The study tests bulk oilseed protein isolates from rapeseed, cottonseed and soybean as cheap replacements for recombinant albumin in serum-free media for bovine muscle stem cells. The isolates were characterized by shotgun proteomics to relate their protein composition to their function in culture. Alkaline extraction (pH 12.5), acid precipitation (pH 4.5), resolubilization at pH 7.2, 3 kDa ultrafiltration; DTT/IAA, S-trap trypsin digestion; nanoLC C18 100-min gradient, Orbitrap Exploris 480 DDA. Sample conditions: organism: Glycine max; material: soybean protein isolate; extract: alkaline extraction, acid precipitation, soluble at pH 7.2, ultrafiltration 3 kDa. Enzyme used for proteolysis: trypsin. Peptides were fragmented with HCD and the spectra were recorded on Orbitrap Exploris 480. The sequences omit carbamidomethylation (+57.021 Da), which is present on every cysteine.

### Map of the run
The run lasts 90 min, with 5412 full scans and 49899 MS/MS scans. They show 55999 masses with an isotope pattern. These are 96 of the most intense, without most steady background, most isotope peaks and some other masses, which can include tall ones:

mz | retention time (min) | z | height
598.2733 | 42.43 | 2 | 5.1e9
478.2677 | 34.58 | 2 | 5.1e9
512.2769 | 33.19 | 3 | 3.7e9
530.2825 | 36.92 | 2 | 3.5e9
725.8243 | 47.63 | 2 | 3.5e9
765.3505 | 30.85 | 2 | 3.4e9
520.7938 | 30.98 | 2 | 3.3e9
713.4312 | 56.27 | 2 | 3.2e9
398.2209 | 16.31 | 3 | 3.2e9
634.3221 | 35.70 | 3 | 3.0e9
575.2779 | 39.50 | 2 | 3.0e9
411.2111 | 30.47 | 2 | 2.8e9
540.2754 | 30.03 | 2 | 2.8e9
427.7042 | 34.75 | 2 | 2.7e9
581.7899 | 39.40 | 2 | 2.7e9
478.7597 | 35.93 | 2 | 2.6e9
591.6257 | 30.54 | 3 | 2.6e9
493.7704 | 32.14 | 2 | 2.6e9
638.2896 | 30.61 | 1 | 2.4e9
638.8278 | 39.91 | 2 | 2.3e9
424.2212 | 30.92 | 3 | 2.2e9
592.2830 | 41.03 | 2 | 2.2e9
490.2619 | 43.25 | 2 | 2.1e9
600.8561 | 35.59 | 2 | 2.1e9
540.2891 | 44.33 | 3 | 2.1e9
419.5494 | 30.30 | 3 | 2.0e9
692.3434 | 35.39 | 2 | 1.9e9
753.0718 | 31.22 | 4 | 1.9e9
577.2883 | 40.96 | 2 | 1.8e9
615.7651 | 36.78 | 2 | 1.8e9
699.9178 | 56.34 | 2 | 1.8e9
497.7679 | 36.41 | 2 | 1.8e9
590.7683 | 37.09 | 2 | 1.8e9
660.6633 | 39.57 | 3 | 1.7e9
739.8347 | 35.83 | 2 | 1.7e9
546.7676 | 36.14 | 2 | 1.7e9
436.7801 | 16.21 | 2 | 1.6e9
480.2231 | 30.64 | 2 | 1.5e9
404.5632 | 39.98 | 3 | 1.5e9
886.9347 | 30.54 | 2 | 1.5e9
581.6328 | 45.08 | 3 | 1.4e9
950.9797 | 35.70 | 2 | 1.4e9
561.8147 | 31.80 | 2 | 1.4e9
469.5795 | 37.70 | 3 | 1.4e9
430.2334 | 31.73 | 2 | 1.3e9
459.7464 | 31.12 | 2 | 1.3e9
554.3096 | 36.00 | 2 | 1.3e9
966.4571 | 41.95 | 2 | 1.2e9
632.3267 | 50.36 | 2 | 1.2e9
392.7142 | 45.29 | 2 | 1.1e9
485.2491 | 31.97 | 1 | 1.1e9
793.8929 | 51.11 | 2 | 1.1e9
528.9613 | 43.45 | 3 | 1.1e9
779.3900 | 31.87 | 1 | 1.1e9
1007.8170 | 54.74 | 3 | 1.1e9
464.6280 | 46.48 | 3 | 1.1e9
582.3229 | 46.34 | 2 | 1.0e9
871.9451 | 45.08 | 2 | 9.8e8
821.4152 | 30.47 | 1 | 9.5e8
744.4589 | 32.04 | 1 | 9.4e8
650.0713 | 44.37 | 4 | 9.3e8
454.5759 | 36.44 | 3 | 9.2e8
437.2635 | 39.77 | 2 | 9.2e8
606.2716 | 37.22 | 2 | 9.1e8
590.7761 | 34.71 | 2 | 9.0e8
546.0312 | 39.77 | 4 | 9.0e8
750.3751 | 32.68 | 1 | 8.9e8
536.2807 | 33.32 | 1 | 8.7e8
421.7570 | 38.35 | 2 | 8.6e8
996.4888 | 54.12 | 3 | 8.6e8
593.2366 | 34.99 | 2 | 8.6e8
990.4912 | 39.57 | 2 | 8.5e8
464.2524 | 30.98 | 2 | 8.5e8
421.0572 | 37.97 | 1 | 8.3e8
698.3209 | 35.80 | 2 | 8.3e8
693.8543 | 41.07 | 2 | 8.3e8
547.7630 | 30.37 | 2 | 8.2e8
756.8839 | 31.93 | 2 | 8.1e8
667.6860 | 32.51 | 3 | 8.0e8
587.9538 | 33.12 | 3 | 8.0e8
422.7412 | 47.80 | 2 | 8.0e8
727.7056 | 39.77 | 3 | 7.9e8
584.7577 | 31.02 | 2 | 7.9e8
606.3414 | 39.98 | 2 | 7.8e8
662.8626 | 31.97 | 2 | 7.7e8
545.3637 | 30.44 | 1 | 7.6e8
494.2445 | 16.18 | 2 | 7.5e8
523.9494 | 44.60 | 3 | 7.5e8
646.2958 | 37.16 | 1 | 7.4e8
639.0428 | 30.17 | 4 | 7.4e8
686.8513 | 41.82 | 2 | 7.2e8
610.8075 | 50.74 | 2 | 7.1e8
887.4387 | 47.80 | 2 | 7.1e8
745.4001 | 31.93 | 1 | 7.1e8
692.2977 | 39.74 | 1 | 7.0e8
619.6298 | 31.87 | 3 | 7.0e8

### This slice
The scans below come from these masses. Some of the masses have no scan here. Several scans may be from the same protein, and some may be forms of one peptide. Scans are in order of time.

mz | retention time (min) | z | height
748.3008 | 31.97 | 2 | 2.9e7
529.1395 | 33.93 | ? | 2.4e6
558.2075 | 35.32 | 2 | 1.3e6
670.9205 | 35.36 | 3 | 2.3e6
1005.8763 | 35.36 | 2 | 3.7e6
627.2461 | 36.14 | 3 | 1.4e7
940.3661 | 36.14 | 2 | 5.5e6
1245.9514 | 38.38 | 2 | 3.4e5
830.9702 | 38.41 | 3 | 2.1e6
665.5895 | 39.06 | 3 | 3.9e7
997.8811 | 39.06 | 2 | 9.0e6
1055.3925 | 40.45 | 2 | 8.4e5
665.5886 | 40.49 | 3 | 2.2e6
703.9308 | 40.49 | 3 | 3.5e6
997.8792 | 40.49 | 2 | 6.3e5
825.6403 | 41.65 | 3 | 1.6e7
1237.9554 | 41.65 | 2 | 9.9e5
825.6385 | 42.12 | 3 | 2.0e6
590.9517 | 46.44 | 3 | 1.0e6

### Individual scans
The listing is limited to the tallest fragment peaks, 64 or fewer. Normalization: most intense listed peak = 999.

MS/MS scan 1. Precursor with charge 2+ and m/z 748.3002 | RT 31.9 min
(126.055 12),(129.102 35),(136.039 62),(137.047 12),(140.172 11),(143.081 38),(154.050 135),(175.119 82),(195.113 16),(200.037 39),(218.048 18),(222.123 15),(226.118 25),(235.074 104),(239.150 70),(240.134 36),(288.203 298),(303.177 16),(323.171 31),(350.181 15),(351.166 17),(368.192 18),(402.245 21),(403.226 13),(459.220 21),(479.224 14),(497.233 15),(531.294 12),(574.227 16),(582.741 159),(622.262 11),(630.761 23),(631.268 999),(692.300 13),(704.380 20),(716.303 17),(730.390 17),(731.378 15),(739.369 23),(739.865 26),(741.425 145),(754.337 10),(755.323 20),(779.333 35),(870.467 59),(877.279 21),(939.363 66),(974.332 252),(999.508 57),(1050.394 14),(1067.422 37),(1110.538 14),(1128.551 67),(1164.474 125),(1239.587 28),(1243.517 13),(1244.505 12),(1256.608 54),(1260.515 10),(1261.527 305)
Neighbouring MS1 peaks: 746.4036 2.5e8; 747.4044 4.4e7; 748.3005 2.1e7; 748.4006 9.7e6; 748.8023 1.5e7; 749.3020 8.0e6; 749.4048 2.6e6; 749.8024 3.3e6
Candidate: SM[Oxidation]PPQCSCEDIR
Conf.: confident, 99%
Other candidates: none
Marked peaks: y1 = 175.119, internal PP = 195.113, internal PQ = 226.118, b2 = 235.074, y2 = 288.203, internal PPQ = 323.171, y3 = 403.226, y9-NH3++ = 574.227, y9++ = 582.741, y10-H2O++ = 622.262, y10++ = 631.268, y5 = 692.300, precursor-CH4SO++ = 716.303, y6 = 779.333, y7 = 939.363, y8-NH3 = 1050.394, y8 = 1067.422, y9 = 1164.474, y10-H2O = 1243.517, y10-NH3 = 1244.505, y10 = 1261.527

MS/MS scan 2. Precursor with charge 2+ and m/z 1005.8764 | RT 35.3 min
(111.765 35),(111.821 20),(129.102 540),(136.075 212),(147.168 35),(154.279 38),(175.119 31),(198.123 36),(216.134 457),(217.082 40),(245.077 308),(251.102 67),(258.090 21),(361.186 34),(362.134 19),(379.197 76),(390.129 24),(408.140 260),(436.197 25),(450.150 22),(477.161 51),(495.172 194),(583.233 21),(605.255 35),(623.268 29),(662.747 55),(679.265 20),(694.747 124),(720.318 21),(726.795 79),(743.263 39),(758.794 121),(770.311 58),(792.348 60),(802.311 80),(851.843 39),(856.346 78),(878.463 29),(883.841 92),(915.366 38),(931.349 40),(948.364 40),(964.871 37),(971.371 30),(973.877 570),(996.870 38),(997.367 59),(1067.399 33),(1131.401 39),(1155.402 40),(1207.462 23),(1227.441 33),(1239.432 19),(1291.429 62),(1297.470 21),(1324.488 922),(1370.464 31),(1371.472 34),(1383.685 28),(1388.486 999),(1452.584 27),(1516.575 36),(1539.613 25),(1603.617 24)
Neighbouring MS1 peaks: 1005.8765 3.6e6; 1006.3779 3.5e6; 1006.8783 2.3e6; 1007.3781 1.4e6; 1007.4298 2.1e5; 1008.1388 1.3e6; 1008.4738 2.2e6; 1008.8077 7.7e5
Candidate: DEYSKPCCDLCM[Oxidation]CTR
Conf.: confident, 99%
Other candidates: none
Marked peaks: imm Y = 136.075, y1 = 175.119, internal SK-H2O = 198.123, internal SK = 216.134, a2 = 217.082, b2 = 245.077, internal YS = 251.102, internal PC = 258.090, internal YSK-H2O = 361.186, internal YSK = 379.197, b3-H2O = 390.129, b3 = 408.140, y3 = 436.197, b4-H2O = 477.161, b4 = 495.172, y4 = 583.233, b5-H2O = 605.255, b5 = 623.268, y10-CH4SO++ = 662.747, y5-CH4SO = 679.265, y10++ = 694.747, b6 = 720.318, y11-CH4SO++ = 726.795, y5 = 743.263, y11++ = 758.794, y12-CH4SO++ = 770.311, y6-CH4SO = 792.348, y12++ = 802.311, y13-CH4SO++ = 851.843, y6 = 856.346, y13++ = 883.841, y14++ = 948.364, y7 = 971.371, precursor-CH4SO++ = 973.877, precursor-H2O++ = 996.870, precursor-NH3++ = 997.367, y8-CH4SO = 1067.399, y8 = 1131.401, b9 = 1155.402, y9-CH4SO = 1227.441, y9 = 1291.429, y10-CH4SO = 1324.488, y10-H2O = 1370.464, y10-NH3 = 1371.472, y10 = 1388.486, y11-CH4SO = 1452.584, y11 = 1516.575, y12-CH4SO = 1539.613, y12 = 1603.617

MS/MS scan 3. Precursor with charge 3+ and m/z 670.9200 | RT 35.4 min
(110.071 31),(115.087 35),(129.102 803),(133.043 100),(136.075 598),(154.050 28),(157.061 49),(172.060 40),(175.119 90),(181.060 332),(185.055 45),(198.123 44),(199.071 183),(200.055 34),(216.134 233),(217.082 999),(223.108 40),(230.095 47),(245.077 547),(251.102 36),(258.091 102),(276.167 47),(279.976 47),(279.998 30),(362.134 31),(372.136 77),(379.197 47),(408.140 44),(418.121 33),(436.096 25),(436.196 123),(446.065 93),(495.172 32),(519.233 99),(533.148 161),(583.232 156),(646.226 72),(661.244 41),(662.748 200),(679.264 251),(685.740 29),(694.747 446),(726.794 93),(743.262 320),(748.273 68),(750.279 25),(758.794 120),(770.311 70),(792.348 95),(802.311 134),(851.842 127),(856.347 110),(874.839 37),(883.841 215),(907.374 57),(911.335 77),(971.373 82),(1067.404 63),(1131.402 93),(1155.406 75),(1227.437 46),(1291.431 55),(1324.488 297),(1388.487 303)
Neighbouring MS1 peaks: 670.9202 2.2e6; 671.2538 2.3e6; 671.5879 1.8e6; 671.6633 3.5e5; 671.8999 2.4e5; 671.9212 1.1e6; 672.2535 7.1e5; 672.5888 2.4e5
Same neutral mass as scan 2, at another charge and at about the same time. Recurring here: that scan's y7, y8, y9, y10, y10++, y11++, y12++ and y13++.
Candidate: DEYSKPCCDLCM[Oxidation]CTR
Conf.: confident, 99%
Other candidates: none
Marked peaks: imm C(cam) = 133.043, imm Y = 136.075, y1 = 175.119, internal SK-H2O = 198.123, internal SK = 216.134, a2 = 217.082, internal YS-CO = 223.108, internal PC-CO = 230.095, b2 = 245.077, internal YS = 251.102, internal PC = 258.091, y2 = 276.167, y5++ = 372.136, internal YSK = 379.197, b3 = 408.140, internal PCC = 418.121, internal CCD = 436.096, y3 = 436.196, b4 = 495.172, y4-CH4SO = 519.233, internal PCCD = 533.148, y4 = 583.232, y9++ = 646.226, y10-CH4SO++ = 662.748, y5-CH4SO = 679.264, y10-H2O++ = 685.740, y10++ = 694.747, y11-CH4SO++ = 726.794, y5 = 743.262, y11-NH3++ = 750.279, y11++ = 758.794, y12-CH4SO++ = 770.311, y6-CH4SO = 792.348, y12++ = 802.311, y13-CH4SO++ = 851.842, y6 = 856.347, y13-H2O++ = 874.839, y13++ = 883.841, y7-CH4SO = 907.374, y7 = 971.373, y8-CH4SO = 1067.404, y8 = 1131.402, b9 = 1155.406, y9-CH4SO = 1227.437, y9 = 1291.431, y10-CH4SO = 1324.488, y10 = 1388.487

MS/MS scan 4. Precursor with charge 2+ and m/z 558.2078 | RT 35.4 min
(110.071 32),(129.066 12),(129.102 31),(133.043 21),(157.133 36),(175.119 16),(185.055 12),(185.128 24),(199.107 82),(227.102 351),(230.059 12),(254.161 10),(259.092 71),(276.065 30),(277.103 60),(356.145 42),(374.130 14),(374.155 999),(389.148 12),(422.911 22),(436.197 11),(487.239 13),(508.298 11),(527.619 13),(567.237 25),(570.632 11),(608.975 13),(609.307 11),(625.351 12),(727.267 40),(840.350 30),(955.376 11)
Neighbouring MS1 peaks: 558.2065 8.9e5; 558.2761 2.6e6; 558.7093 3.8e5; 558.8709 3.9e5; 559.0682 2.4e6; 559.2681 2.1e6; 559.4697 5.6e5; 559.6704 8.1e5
Candidate: CDLCMCTR
Conf.: probable, 90%
Other candidates: none
Marked peaks: a1 = 133.043, y1 = 175.119, b2 = 276.065, b3 = 389.148, y3 = 436.197, y4 = 567.237, y5 = 727.267, y6 = 840.350, y7 = 955.376

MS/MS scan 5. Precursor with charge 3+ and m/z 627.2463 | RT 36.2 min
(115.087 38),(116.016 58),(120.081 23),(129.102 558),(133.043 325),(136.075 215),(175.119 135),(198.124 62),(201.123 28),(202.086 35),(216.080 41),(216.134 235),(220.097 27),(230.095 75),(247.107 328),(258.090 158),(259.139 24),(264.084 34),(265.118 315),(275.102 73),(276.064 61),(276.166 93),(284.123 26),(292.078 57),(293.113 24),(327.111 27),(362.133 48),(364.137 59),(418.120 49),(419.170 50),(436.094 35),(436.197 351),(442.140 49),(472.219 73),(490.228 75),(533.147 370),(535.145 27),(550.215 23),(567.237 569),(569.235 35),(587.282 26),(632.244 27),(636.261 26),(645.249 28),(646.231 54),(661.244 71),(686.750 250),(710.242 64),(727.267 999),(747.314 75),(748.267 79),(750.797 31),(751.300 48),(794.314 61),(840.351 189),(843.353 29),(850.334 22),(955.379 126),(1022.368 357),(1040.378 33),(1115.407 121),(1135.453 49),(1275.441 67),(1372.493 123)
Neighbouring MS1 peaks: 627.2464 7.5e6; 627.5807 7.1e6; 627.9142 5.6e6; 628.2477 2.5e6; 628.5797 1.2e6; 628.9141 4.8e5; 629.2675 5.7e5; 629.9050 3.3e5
Against scan 4, the neutral mass is about 764.32 Da heavier. The peaks in common include that scan's y1, y3, y4, y5, y6 and y7. Moved by the same mass: that scan's b2 to 1040.378 (b8 here).
Candidate: EYSKPCCDLCMCTR
Conf.: confident, 99%
Other candidates: none
Marked peaks: imm C(cam) = 133.043, imm Y = 136.075, y1 = 175.119, internal SK-H2O = 198.124, internal SK = 216.134, internal PC-CO = 230.095, internal PC = 258.090, y2-NH3 = 259.139, internal CM-CO = 264.084, a2 = 265.118, b2-H2O = 275.102, internal CD = 276.064, y2 = 276.166, y4++ = 284.123, internal CM = 292.078, b2 = 293.113, b3-H2O = 362.133, y5++ = 364.137, internal PCC = 418.120, y3-NH3 = 419.170, internal CCD = 436.094, y3 = 436.197, b4-H2O = 490.228, internal PCCD = 533.147, y4-NH3 = 550.215, y4 = 567.237, b5-H2O = 587.282, internal PCCDL = 646.231, y10++ = 686.750, y5-NH3 = 710.242, y5 = 727.267, b6-H2O = 747.314, y11++ = 750.797, y11++ isotope = 751.300, y12++ = 794.314, y6 = 840.351, y7 = 955.379, b8-H2O = 1022.368, b8 = 1040.378, y8 = 1115.407, b9-H2O = 1135.453, y9 = 1275.441, y10 = 1372.493

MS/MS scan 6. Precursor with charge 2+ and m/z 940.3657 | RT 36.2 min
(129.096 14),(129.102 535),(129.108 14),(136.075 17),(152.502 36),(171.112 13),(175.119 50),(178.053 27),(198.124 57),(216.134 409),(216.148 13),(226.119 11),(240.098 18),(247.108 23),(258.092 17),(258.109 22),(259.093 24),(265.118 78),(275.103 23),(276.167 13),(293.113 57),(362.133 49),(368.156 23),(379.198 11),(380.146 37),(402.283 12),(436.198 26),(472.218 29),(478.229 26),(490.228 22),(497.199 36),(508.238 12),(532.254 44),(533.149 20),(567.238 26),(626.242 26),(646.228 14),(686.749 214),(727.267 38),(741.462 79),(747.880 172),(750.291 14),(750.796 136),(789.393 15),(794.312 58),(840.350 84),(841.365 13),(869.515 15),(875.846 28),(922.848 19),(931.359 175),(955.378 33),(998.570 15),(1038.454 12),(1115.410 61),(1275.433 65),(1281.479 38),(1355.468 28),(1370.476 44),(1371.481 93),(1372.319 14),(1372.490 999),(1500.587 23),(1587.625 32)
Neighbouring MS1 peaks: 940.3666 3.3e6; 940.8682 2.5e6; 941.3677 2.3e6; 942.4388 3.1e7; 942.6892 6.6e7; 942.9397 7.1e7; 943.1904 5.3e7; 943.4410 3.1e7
Same neutral mass as scan 5, in a different charge state and at about the same time. Recurring here: scan 5's y6, y7, y8, y9, y10, y10++, y11++ and y12++.
Candidate: EYSKPCCDLCMCTR
Conf.: confident, 99%
Other candidates: none
Marked peaks: imm Y = 136.075, y1 = 175.119, internal SK-H2O = 198.124, internal SK = 216.134, internal PC = 258.092, a2 = 265.118, b2-H2O = 275.103, y2 = 276.167, b2 = 293.113, b3-H2O = 362.133, internal YSK = 379.198, b3 = 380.146, y3 = 436.198, b4-H2O = 490.228, b4 = 508.238, internal PCCD = 533.149, y4 = 567.238, internal PCCDL = 646.228, y10++ = 686.749, y5 = 727.267, y11++ = 750.796, y12++ = 794.312, y6 = 840.350, y13++ = 875.846, precursor-H2O++ = 931.359, y7 = 955.378, y8 = 1115.410, y9 = 1275.433, y10-NH3 = 1355.468, y10 = 1372.490, y11 = 1500.587, y12 = 1587.625

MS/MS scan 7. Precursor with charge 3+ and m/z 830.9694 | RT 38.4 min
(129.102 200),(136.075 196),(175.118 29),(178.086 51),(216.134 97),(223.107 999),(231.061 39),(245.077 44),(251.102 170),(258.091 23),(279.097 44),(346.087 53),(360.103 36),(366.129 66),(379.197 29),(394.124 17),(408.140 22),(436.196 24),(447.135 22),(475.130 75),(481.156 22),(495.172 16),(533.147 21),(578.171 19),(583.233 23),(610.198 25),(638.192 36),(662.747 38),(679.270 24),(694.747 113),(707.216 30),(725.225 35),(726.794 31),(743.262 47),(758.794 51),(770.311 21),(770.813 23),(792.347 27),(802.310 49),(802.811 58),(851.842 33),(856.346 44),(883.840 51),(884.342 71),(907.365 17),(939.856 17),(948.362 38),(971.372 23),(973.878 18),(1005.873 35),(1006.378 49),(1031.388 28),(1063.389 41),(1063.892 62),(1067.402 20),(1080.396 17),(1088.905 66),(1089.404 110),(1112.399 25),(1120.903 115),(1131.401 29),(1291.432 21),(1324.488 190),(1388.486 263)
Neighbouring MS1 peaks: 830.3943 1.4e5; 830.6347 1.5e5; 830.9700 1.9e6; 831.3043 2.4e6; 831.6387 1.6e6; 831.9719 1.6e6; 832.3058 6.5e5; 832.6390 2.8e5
Relative to scan 2, this peptide measures about 480.15 Da heavier. The peaks in common include scan 2's y8, y9, y10, y10++, y11++, y12++, y13++ and y14++. Shifted by that mass: scan 2's b2 to 725.225 (b6 here).
Candidate: SYDDDEYSKPCCDLCM[Oxidation]CTR
Conf.: confident, 99%
Other candidates: none
Marked peaks: imm Y = 136.075, y1 = 175.118, internal SK = 216.134, a2 = 223.107, internal DD = 231.061, internal DE = 245.077, b2 = 251.102, internal PC = 258.091, internal YD = 279.097, internal DDD = 346.087, internal DDE = 360.103, b3 = 366.129, internal YSK = 379.197, internal YDD = 394.124, internal DEY = 408.140, y3 = 436.196, internal DDDE = 475.130, b4 = 481.156, internal DEYS = 495.172, internal PCCD = 533.147, b5-H2O = 578.171, y4 = 583.233, y10-CH4SO++ = 662.747, y10++ = 694.747, b6-H2O = 707.216, b6 = 725.225, y11-CH4SO++ = 726.794, y5 = 743.262, y11++ = 758.794, y12-CH4SO++ = 770.311, y12-CH4SO++ isotope = 770.813, y6-CH4SO = 792.347, y12++ = 802.310, y12++ isotope = 802.811, y13-CH4SO++ = 851.842, y6 = 856.346, y13++ = 883.840, y13++ isotope = 884.342, y14-NH3++ = 939.856, y14++ = 948.362, y7 = 971.372, y15-CH4SO++ = 973.878, y15++ = 1005.873, y15++ isotope = 1006.378, y16-CH4SO++ = 1031.388, y16++ = 1063.389, y16++ isotope = 1063.892, y8-CH4SO = 1067.402, y17-CH4SO++ = 1088.905, y17-CH4SO++ isotope = 1089.404, y17-NH3++ = 1112.399, y17++ = 1120.903, y8 = 1131.401, y9 = 1291.432, y10-CH4SO = 1324.488, y10 = 1388.486

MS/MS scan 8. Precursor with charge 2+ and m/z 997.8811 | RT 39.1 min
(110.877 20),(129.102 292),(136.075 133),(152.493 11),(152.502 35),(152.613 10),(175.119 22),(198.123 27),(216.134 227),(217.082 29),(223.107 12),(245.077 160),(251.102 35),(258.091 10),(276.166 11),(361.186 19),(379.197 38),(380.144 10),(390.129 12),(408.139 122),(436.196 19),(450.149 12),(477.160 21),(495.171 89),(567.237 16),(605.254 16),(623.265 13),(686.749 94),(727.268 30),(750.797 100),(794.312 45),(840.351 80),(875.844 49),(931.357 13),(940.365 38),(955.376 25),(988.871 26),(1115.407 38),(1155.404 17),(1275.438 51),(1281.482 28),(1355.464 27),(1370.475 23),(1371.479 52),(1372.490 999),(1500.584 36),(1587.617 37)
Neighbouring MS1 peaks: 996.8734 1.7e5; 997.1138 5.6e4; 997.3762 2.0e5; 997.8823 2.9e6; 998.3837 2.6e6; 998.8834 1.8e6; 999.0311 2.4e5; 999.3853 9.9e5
Against scan 3, the neutral mass is about 15.99 Da lighter. Recurring here: scan 3's b2, b3, b4, b9, y1, y2 and y3. Moved by the same mass: scan 3's y4 to 567.237, y5 to 727.268, y6 to 840.351, y7 to 955.376, y8 to 1115.407.
Candidate: DEYSKPCCDLCMCTR
Conf.: confident, 99%
Other candidates: none
Marked peaks: imm Y = 136.075, y1 = 175.119, internal SK-H2O = 198.123, internal SK = 216.134, a2 = 217.082, internal YS-CO = 223.107, b2 = 245.077, internal YS = 251.102, internal PC = 258.091, y2 = 276.166, internal YSK-H2O = 361.186, internal YSK = 379.197, a3 = 380.144, b3-H2O = 390.129, b3 = 408.139, y3 = 436.196, b4-H2O = 477.160, b4 = 495.171, y4 = 567.237, b5-H2O = 605.254, b5 = 623.265, y10++ = 686.749, y5 = 727.268, y11++ = 750.797, y12++ = 794.312, y6 = 840.351, y13++ = 875.844, y14-H2O++ = 931.357, y14++ = 940.365, y7 = 955.376, precursor-H2O++ = 988.871, y8 = 1115.407, b9 = 1155.404, y9 = 1275.438, y10-NH3 = 1355.464, y10 = 1372.490, y11 = 1500.584, y12 = 1587.617

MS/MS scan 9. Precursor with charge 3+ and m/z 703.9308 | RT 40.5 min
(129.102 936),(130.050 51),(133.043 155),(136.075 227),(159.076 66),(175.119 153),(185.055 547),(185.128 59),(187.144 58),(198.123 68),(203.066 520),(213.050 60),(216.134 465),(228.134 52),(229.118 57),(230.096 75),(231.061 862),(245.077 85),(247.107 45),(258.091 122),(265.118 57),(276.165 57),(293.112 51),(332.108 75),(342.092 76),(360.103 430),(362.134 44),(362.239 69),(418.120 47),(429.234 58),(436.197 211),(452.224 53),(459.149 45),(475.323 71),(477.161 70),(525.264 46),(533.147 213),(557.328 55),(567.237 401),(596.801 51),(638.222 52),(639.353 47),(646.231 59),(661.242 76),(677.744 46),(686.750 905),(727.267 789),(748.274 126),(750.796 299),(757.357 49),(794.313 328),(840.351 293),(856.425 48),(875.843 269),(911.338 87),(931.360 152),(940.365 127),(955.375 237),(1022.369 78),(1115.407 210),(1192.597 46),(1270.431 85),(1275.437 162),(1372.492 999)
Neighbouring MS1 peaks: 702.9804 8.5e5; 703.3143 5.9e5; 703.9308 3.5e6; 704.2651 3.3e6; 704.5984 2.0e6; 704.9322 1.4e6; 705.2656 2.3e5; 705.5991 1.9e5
Against scan 8, this peptide measures about 115.02 Da heavier. The peaks in common include scan 8's y8, y9, y10, y10++, y11++, y12++, y13++ and y14++. Moved by the same mass: that scan's b2 to 360.103 (b3 here), b9 to 1270.431 (b10 here).
Candidate: DDEYSKPCCDLCMCTR
Conf.: confident, 99%
Other candidates: none
Marked peaks: imm C(cam) = 133.043, imm Y = 136.075, y1 = 175.119, internal SK-H2O = 198.123, a2 = 203.066, b2-H2O = 213.050, internal SK = 216.134, internal DL = 229.118, internal PC-CO = 230.096, b2 = 231.061, internal DE = 245.077, internal PC = 258.091, internal EY-CO = 265.118, y2 = 276.165, internal EY = 293.112, a3 = 332.108, b3-H2O = 342.092, b3 = 360.103, internal PCC = 418.120, y3 = 436.197, internal PCCD = 533.147, y4 = 567.237, y9++ = 638.222, internal PCCDL = 646.231, y10-H2O++ = 677.744, y10++ = 686.750, y5 = 727.267, y11++ = 750.796, y12++ = 794.313, y6 = 840.351, y13++ = 875.843, y14-H2O++ = 931.360, y14++ = 940.365, y7 = 955.375, y8 = 1115.407, b10 = 1270.431, y9 = 1275.437, y10 = 1372.492

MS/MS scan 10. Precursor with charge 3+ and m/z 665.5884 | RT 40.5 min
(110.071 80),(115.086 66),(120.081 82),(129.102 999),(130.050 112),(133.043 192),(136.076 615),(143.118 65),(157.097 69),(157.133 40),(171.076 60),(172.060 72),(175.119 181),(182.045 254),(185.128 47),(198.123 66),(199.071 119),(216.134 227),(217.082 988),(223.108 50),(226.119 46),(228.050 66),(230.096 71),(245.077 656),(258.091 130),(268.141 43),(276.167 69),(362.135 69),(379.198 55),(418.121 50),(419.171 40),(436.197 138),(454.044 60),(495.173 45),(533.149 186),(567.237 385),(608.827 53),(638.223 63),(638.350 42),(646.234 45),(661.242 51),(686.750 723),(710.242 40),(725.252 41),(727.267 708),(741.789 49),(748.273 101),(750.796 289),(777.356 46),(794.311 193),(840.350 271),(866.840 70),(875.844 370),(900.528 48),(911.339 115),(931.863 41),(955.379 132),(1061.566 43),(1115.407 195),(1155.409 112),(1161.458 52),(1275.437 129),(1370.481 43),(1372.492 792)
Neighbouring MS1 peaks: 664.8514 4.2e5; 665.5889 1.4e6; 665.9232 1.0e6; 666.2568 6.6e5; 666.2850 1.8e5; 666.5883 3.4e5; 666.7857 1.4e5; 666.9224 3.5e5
The same neutral mass as scan 8, in a different charge state. The peaks in common include that scan's y7, y8, y9, y10, y10++, y11++, y12++ and y13++.
Candidate: DEYSKPCCDLCMCTR
Conf.: confident, 99%
Other candidates: none
Marked peaks: imm C(cam) = 133.043, imm Y = 136.076, y1 = 175.119, internal SK-H2O = 198.123, internal SK = 216.134, a2 = 217.082, internal PC-CO = 230.096, b2 = 245.077, internal PC = 258.091, y2 = 276.167, internal YSK = 379.198, internal PCC = 418.121, y3-NH3 = 419.171, y3 = 436.197, b4 = 495.173, internal PCCD = 533.149, y4 = 567.237, y9++ = 638.223, internal PCCDL = 646.234, y10++ = 686.750, y5-NH3 = 710.242, y5 = 727.267, y11-H2O++ = 741.789, y11++ = 750.796, y12++ = 794.311, y6 = 840.350, y13-H2O++ = 866.840, y13++ = 875.844, y7 = 955.379, y8 = 1115.407, b9 = 1155.409, y9 = 1275.437, y10 = 1372.492

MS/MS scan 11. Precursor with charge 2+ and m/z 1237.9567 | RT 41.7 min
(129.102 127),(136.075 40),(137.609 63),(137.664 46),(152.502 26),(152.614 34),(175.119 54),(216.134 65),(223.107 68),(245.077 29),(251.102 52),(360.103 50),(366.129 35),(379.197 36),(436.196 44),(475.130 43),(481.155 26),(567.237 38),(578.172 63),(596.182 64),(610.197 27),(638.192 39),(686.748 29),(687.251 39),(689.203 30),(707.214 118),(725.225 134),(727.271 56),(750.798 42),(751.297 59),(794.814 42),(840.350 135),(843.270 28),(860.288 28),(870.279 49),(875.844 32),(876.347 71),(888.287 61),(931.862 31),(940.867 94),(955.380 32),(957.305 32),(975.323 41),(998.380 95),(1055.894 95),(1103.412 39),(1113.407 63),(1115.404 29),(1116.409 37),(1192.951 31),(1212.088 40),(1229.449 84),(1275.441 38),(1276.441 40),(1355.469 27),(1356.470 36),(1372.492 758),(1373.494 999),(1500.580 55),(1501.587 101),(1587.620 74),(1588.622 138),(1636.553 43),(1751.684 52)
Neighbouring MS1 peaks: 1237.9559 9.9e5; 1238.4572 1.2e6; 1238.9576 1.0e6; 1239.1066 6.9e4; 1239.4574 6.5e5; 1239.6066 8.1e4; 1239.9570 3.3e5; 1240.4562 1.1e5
Against scan 7, the neutral mass is about 15.99 Da lighter. Shared peaks include scan 7's b2, b3, b4, b6, y1 and y3. Moved by the same mass: that scan's y4 to 567.237, y5 to 727.271, y6 to 840.350, y7 to 955.380, y8 to 1115.404.
Candidate: SYDDDEYSKPCCDLCMCTR
Conf.: confident, 99%
Other candidates: none
Marked peaks: imm Y = 136.075, y1 = 175.119, internal SK = 216.134, a2 = 223.107, internal DE = 245.077, b2 = 251.102, internal DDE = 360.103, b3 = 366.129, internal YSK = 379.197, y3 = 436.196, internal DDDE = 475.130, b4 = 481.155, y4 = 567.237, b5-H2O = 578.172, b5 = 596.182, y10++ = 686.748, y10++ isotope = 687.251, b6-H2O = 707.214, b6 = 725.225, y5 = 727.271, y11++ = 750.798, y11++ isotope = 751.297, y6 = 840.350, a7 = 860.288, b7-H2O = 870.279, y13++ = 875.844, b7 = 888.287, y7 = 955.380, b8-H2O = 957.305, b8 = 975.323, b9 = 1103.412, y8 = 1115.404, y8 isotope = 1116.409, precursor-NH3++ = 1229.449, y9 = 1275.441, y9 isotope = 1276.441, y10-NH3 = 1355.469, y10-NH3 isotope = 1356.470, y10 = 1372.492, y10 isotope = 1373.494, y11 = 1500.580, y11 isotope = 1501.587, y12 = 1587.620, y12 isotope = 1588.622

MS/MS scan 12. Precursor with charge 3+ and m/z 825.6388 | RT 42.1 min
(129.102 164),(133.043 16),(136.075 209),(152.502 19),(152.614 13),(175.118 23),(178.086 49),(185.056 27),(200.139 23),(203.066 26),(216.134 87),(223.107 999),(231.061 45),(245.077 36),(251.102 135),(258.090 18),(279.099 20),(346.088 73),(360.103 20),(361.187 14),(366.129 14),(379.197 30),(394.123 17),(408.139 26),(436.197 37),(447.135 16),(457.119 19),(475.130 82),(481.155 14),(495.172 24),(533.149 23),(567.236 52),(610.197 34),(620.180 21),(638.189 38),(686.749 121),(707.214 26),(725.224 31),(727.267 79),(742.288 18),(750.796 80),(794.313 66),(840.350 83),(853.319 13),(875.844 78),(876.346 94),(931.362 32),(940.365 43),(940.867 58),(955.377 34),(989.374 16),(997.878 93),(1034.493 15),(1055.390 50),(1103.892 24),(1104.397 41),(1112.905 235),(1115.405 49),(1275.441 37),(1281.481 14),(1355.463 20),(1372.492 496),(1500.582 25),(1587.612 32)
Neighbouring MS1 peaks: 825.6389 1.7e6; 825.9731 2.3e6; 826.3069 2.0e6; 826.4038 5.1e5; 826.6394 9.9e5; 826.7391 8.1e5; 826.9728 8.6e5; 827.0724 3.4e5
Same neutral mass as scan 11, in a different charge state and at about the same time. Recurring here: scan 11's y8, y9, y10, y10++, y11, y11++, y12 and y13++.
Candidate: SYDDDEYSKPCCDLCMCTR
Conf.: confident, 99%
Other candidates: none
Marked peaks: imm C(cam) = 133.043, imm Y = 136.075, y1 = 175.118, internal DD-CO = 203.066, internal SK = 216.134, a2 = 223.107, internal DD = 231.061, internal DE = 245.077, b2 = 251.102, internal PC = 258.090, internal YD = 279.099, internal DDD = 346.088, internal DDE = 360.103, internal YSK-H2O = 361.187, b3 = 366.129, internal YSK = 379.197, internal YDD = 394.123, internal DEY = 408.139, y3 = 436.197, internal DDDE = 475.130, b4 = 481.155, internal DEYS = 495.172, internal PCCD = 533.149, y4 = 567.236, y10++ = 686.749, b6-H2O = 707.214, b6 = 725.224, y5 = 727.267, y11-NH3++ = 742.288, y11++ = 750.796, y12++ = 794.313, y6 = 840.350, y13++ = 875.844, y13++ isotope = 876.346, y14-H2O++ = 931.362, y14++ = 940.365, y14++ isotope = 940.867, y7 = 955.377, y15-NH3++ = 989.374, y15++ = 997.878, y16++ = 1055.390, y17-H2O++ = 1103.892, y17-NH3++ = 1104.397, y17++ = 1112.905, y8 = 1115.405, y9 = 1275.441, y10-NH3 = 1355.463, y10 = 1372.492, y11 = 1500.582, y12 = 1587.612

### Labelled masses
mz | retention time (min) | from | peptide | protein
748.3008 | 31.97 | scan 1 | SM[Oxidation]PPQCSCEDIR | Bowman-Birk type proteinase inhibitor D-II (P01064)
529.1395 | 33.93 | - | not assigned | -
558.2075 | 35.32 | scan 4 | CDLCMCTR | Bowman-Birk type proteinase inhibitor D-II (P01064)
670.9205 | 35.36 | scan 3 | DEYSKPCCDLCM[Oxidation]CTR | Bowman-Birk type proteinase inhibitor D-II (P01064)
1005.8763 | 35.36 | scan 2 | DEYSKPCCDLCM[Oxidation]CTR | Bowman-Birk type proteinase inhibitor D-II (P01064)
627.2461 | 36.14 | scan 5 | EYSKPCCDLCMCTR | Bowman-Birk type proteinase inhibitor D-II (P01064)
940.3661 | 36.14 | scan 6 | EYSKPCCDLCMCTR | Bowman-Birk type proteinase inhibitor D-II (P01064)
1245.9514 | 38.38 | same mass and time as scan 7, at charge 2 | SYDDDEYSKPCCDLCM[Oxidation]CTR | Bowman-Birk type proteinase inhibitor D-II (P01064)
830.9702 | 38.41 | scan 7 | SYDDDEYSKPCCDLCM[Oxidation]CTR | Bowman-Birk type proteinase inhibitor D-II (P01064)
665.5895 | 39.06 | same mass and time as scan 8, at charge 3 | DEYSKPCCDLCMCTR | Bowman-Birk type proteinase inhibitor D-II (P01064)
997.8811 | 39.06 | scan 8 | DEYSKPCCDLCMCTR | Bowman-Birk type proteinase inhibitor D-II (P01064)
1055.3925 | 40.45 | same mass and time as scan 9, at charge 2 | DDEYSKPCCDLCMCTR | Bowman-Birk type proteinase inhibitor D-II (P01064)
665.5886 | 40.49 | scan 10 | DEYSKPCCDLCMCTR | Bowman-Birk type proteinase inhibitor D-II (P01064)
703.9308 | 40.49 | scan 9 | DDEYSKPCCDLCMCTR | Bowman-Birk type proteinase inhibitor D-II (P01064)
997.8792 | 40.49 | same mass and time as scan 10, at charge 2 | DEYSKPCCDLCMCTR | Bowman-Birk type proteinase inhibitor D-II (P01064)
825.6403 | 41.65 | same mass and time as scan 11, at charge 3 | SYDDDEYSKPCCDLCMCTR | Bowman-Birk type proteinase inhibitor D-II (P01064)
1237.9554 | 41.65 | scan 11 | SYDDDEYSKPCCDLCMCTR | Bowman-Birk type proteinase inhibitor D-II (P01064)
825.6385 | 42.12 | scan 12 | SYDDDEYSKPCCDLCMCTR | Bowman-Birk type proteinase inhibitor D-II (P01064)
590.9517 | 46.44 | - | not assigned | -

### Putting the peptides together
- Scans 1, 2, 3, 4, 5, 6, 7, 8, 9, 10, 11 and 12: 6 peptides of Bowman-Birk type proteinase inhibitor D-II (P01064). These scans cover residues 14-44 of its 83 residues.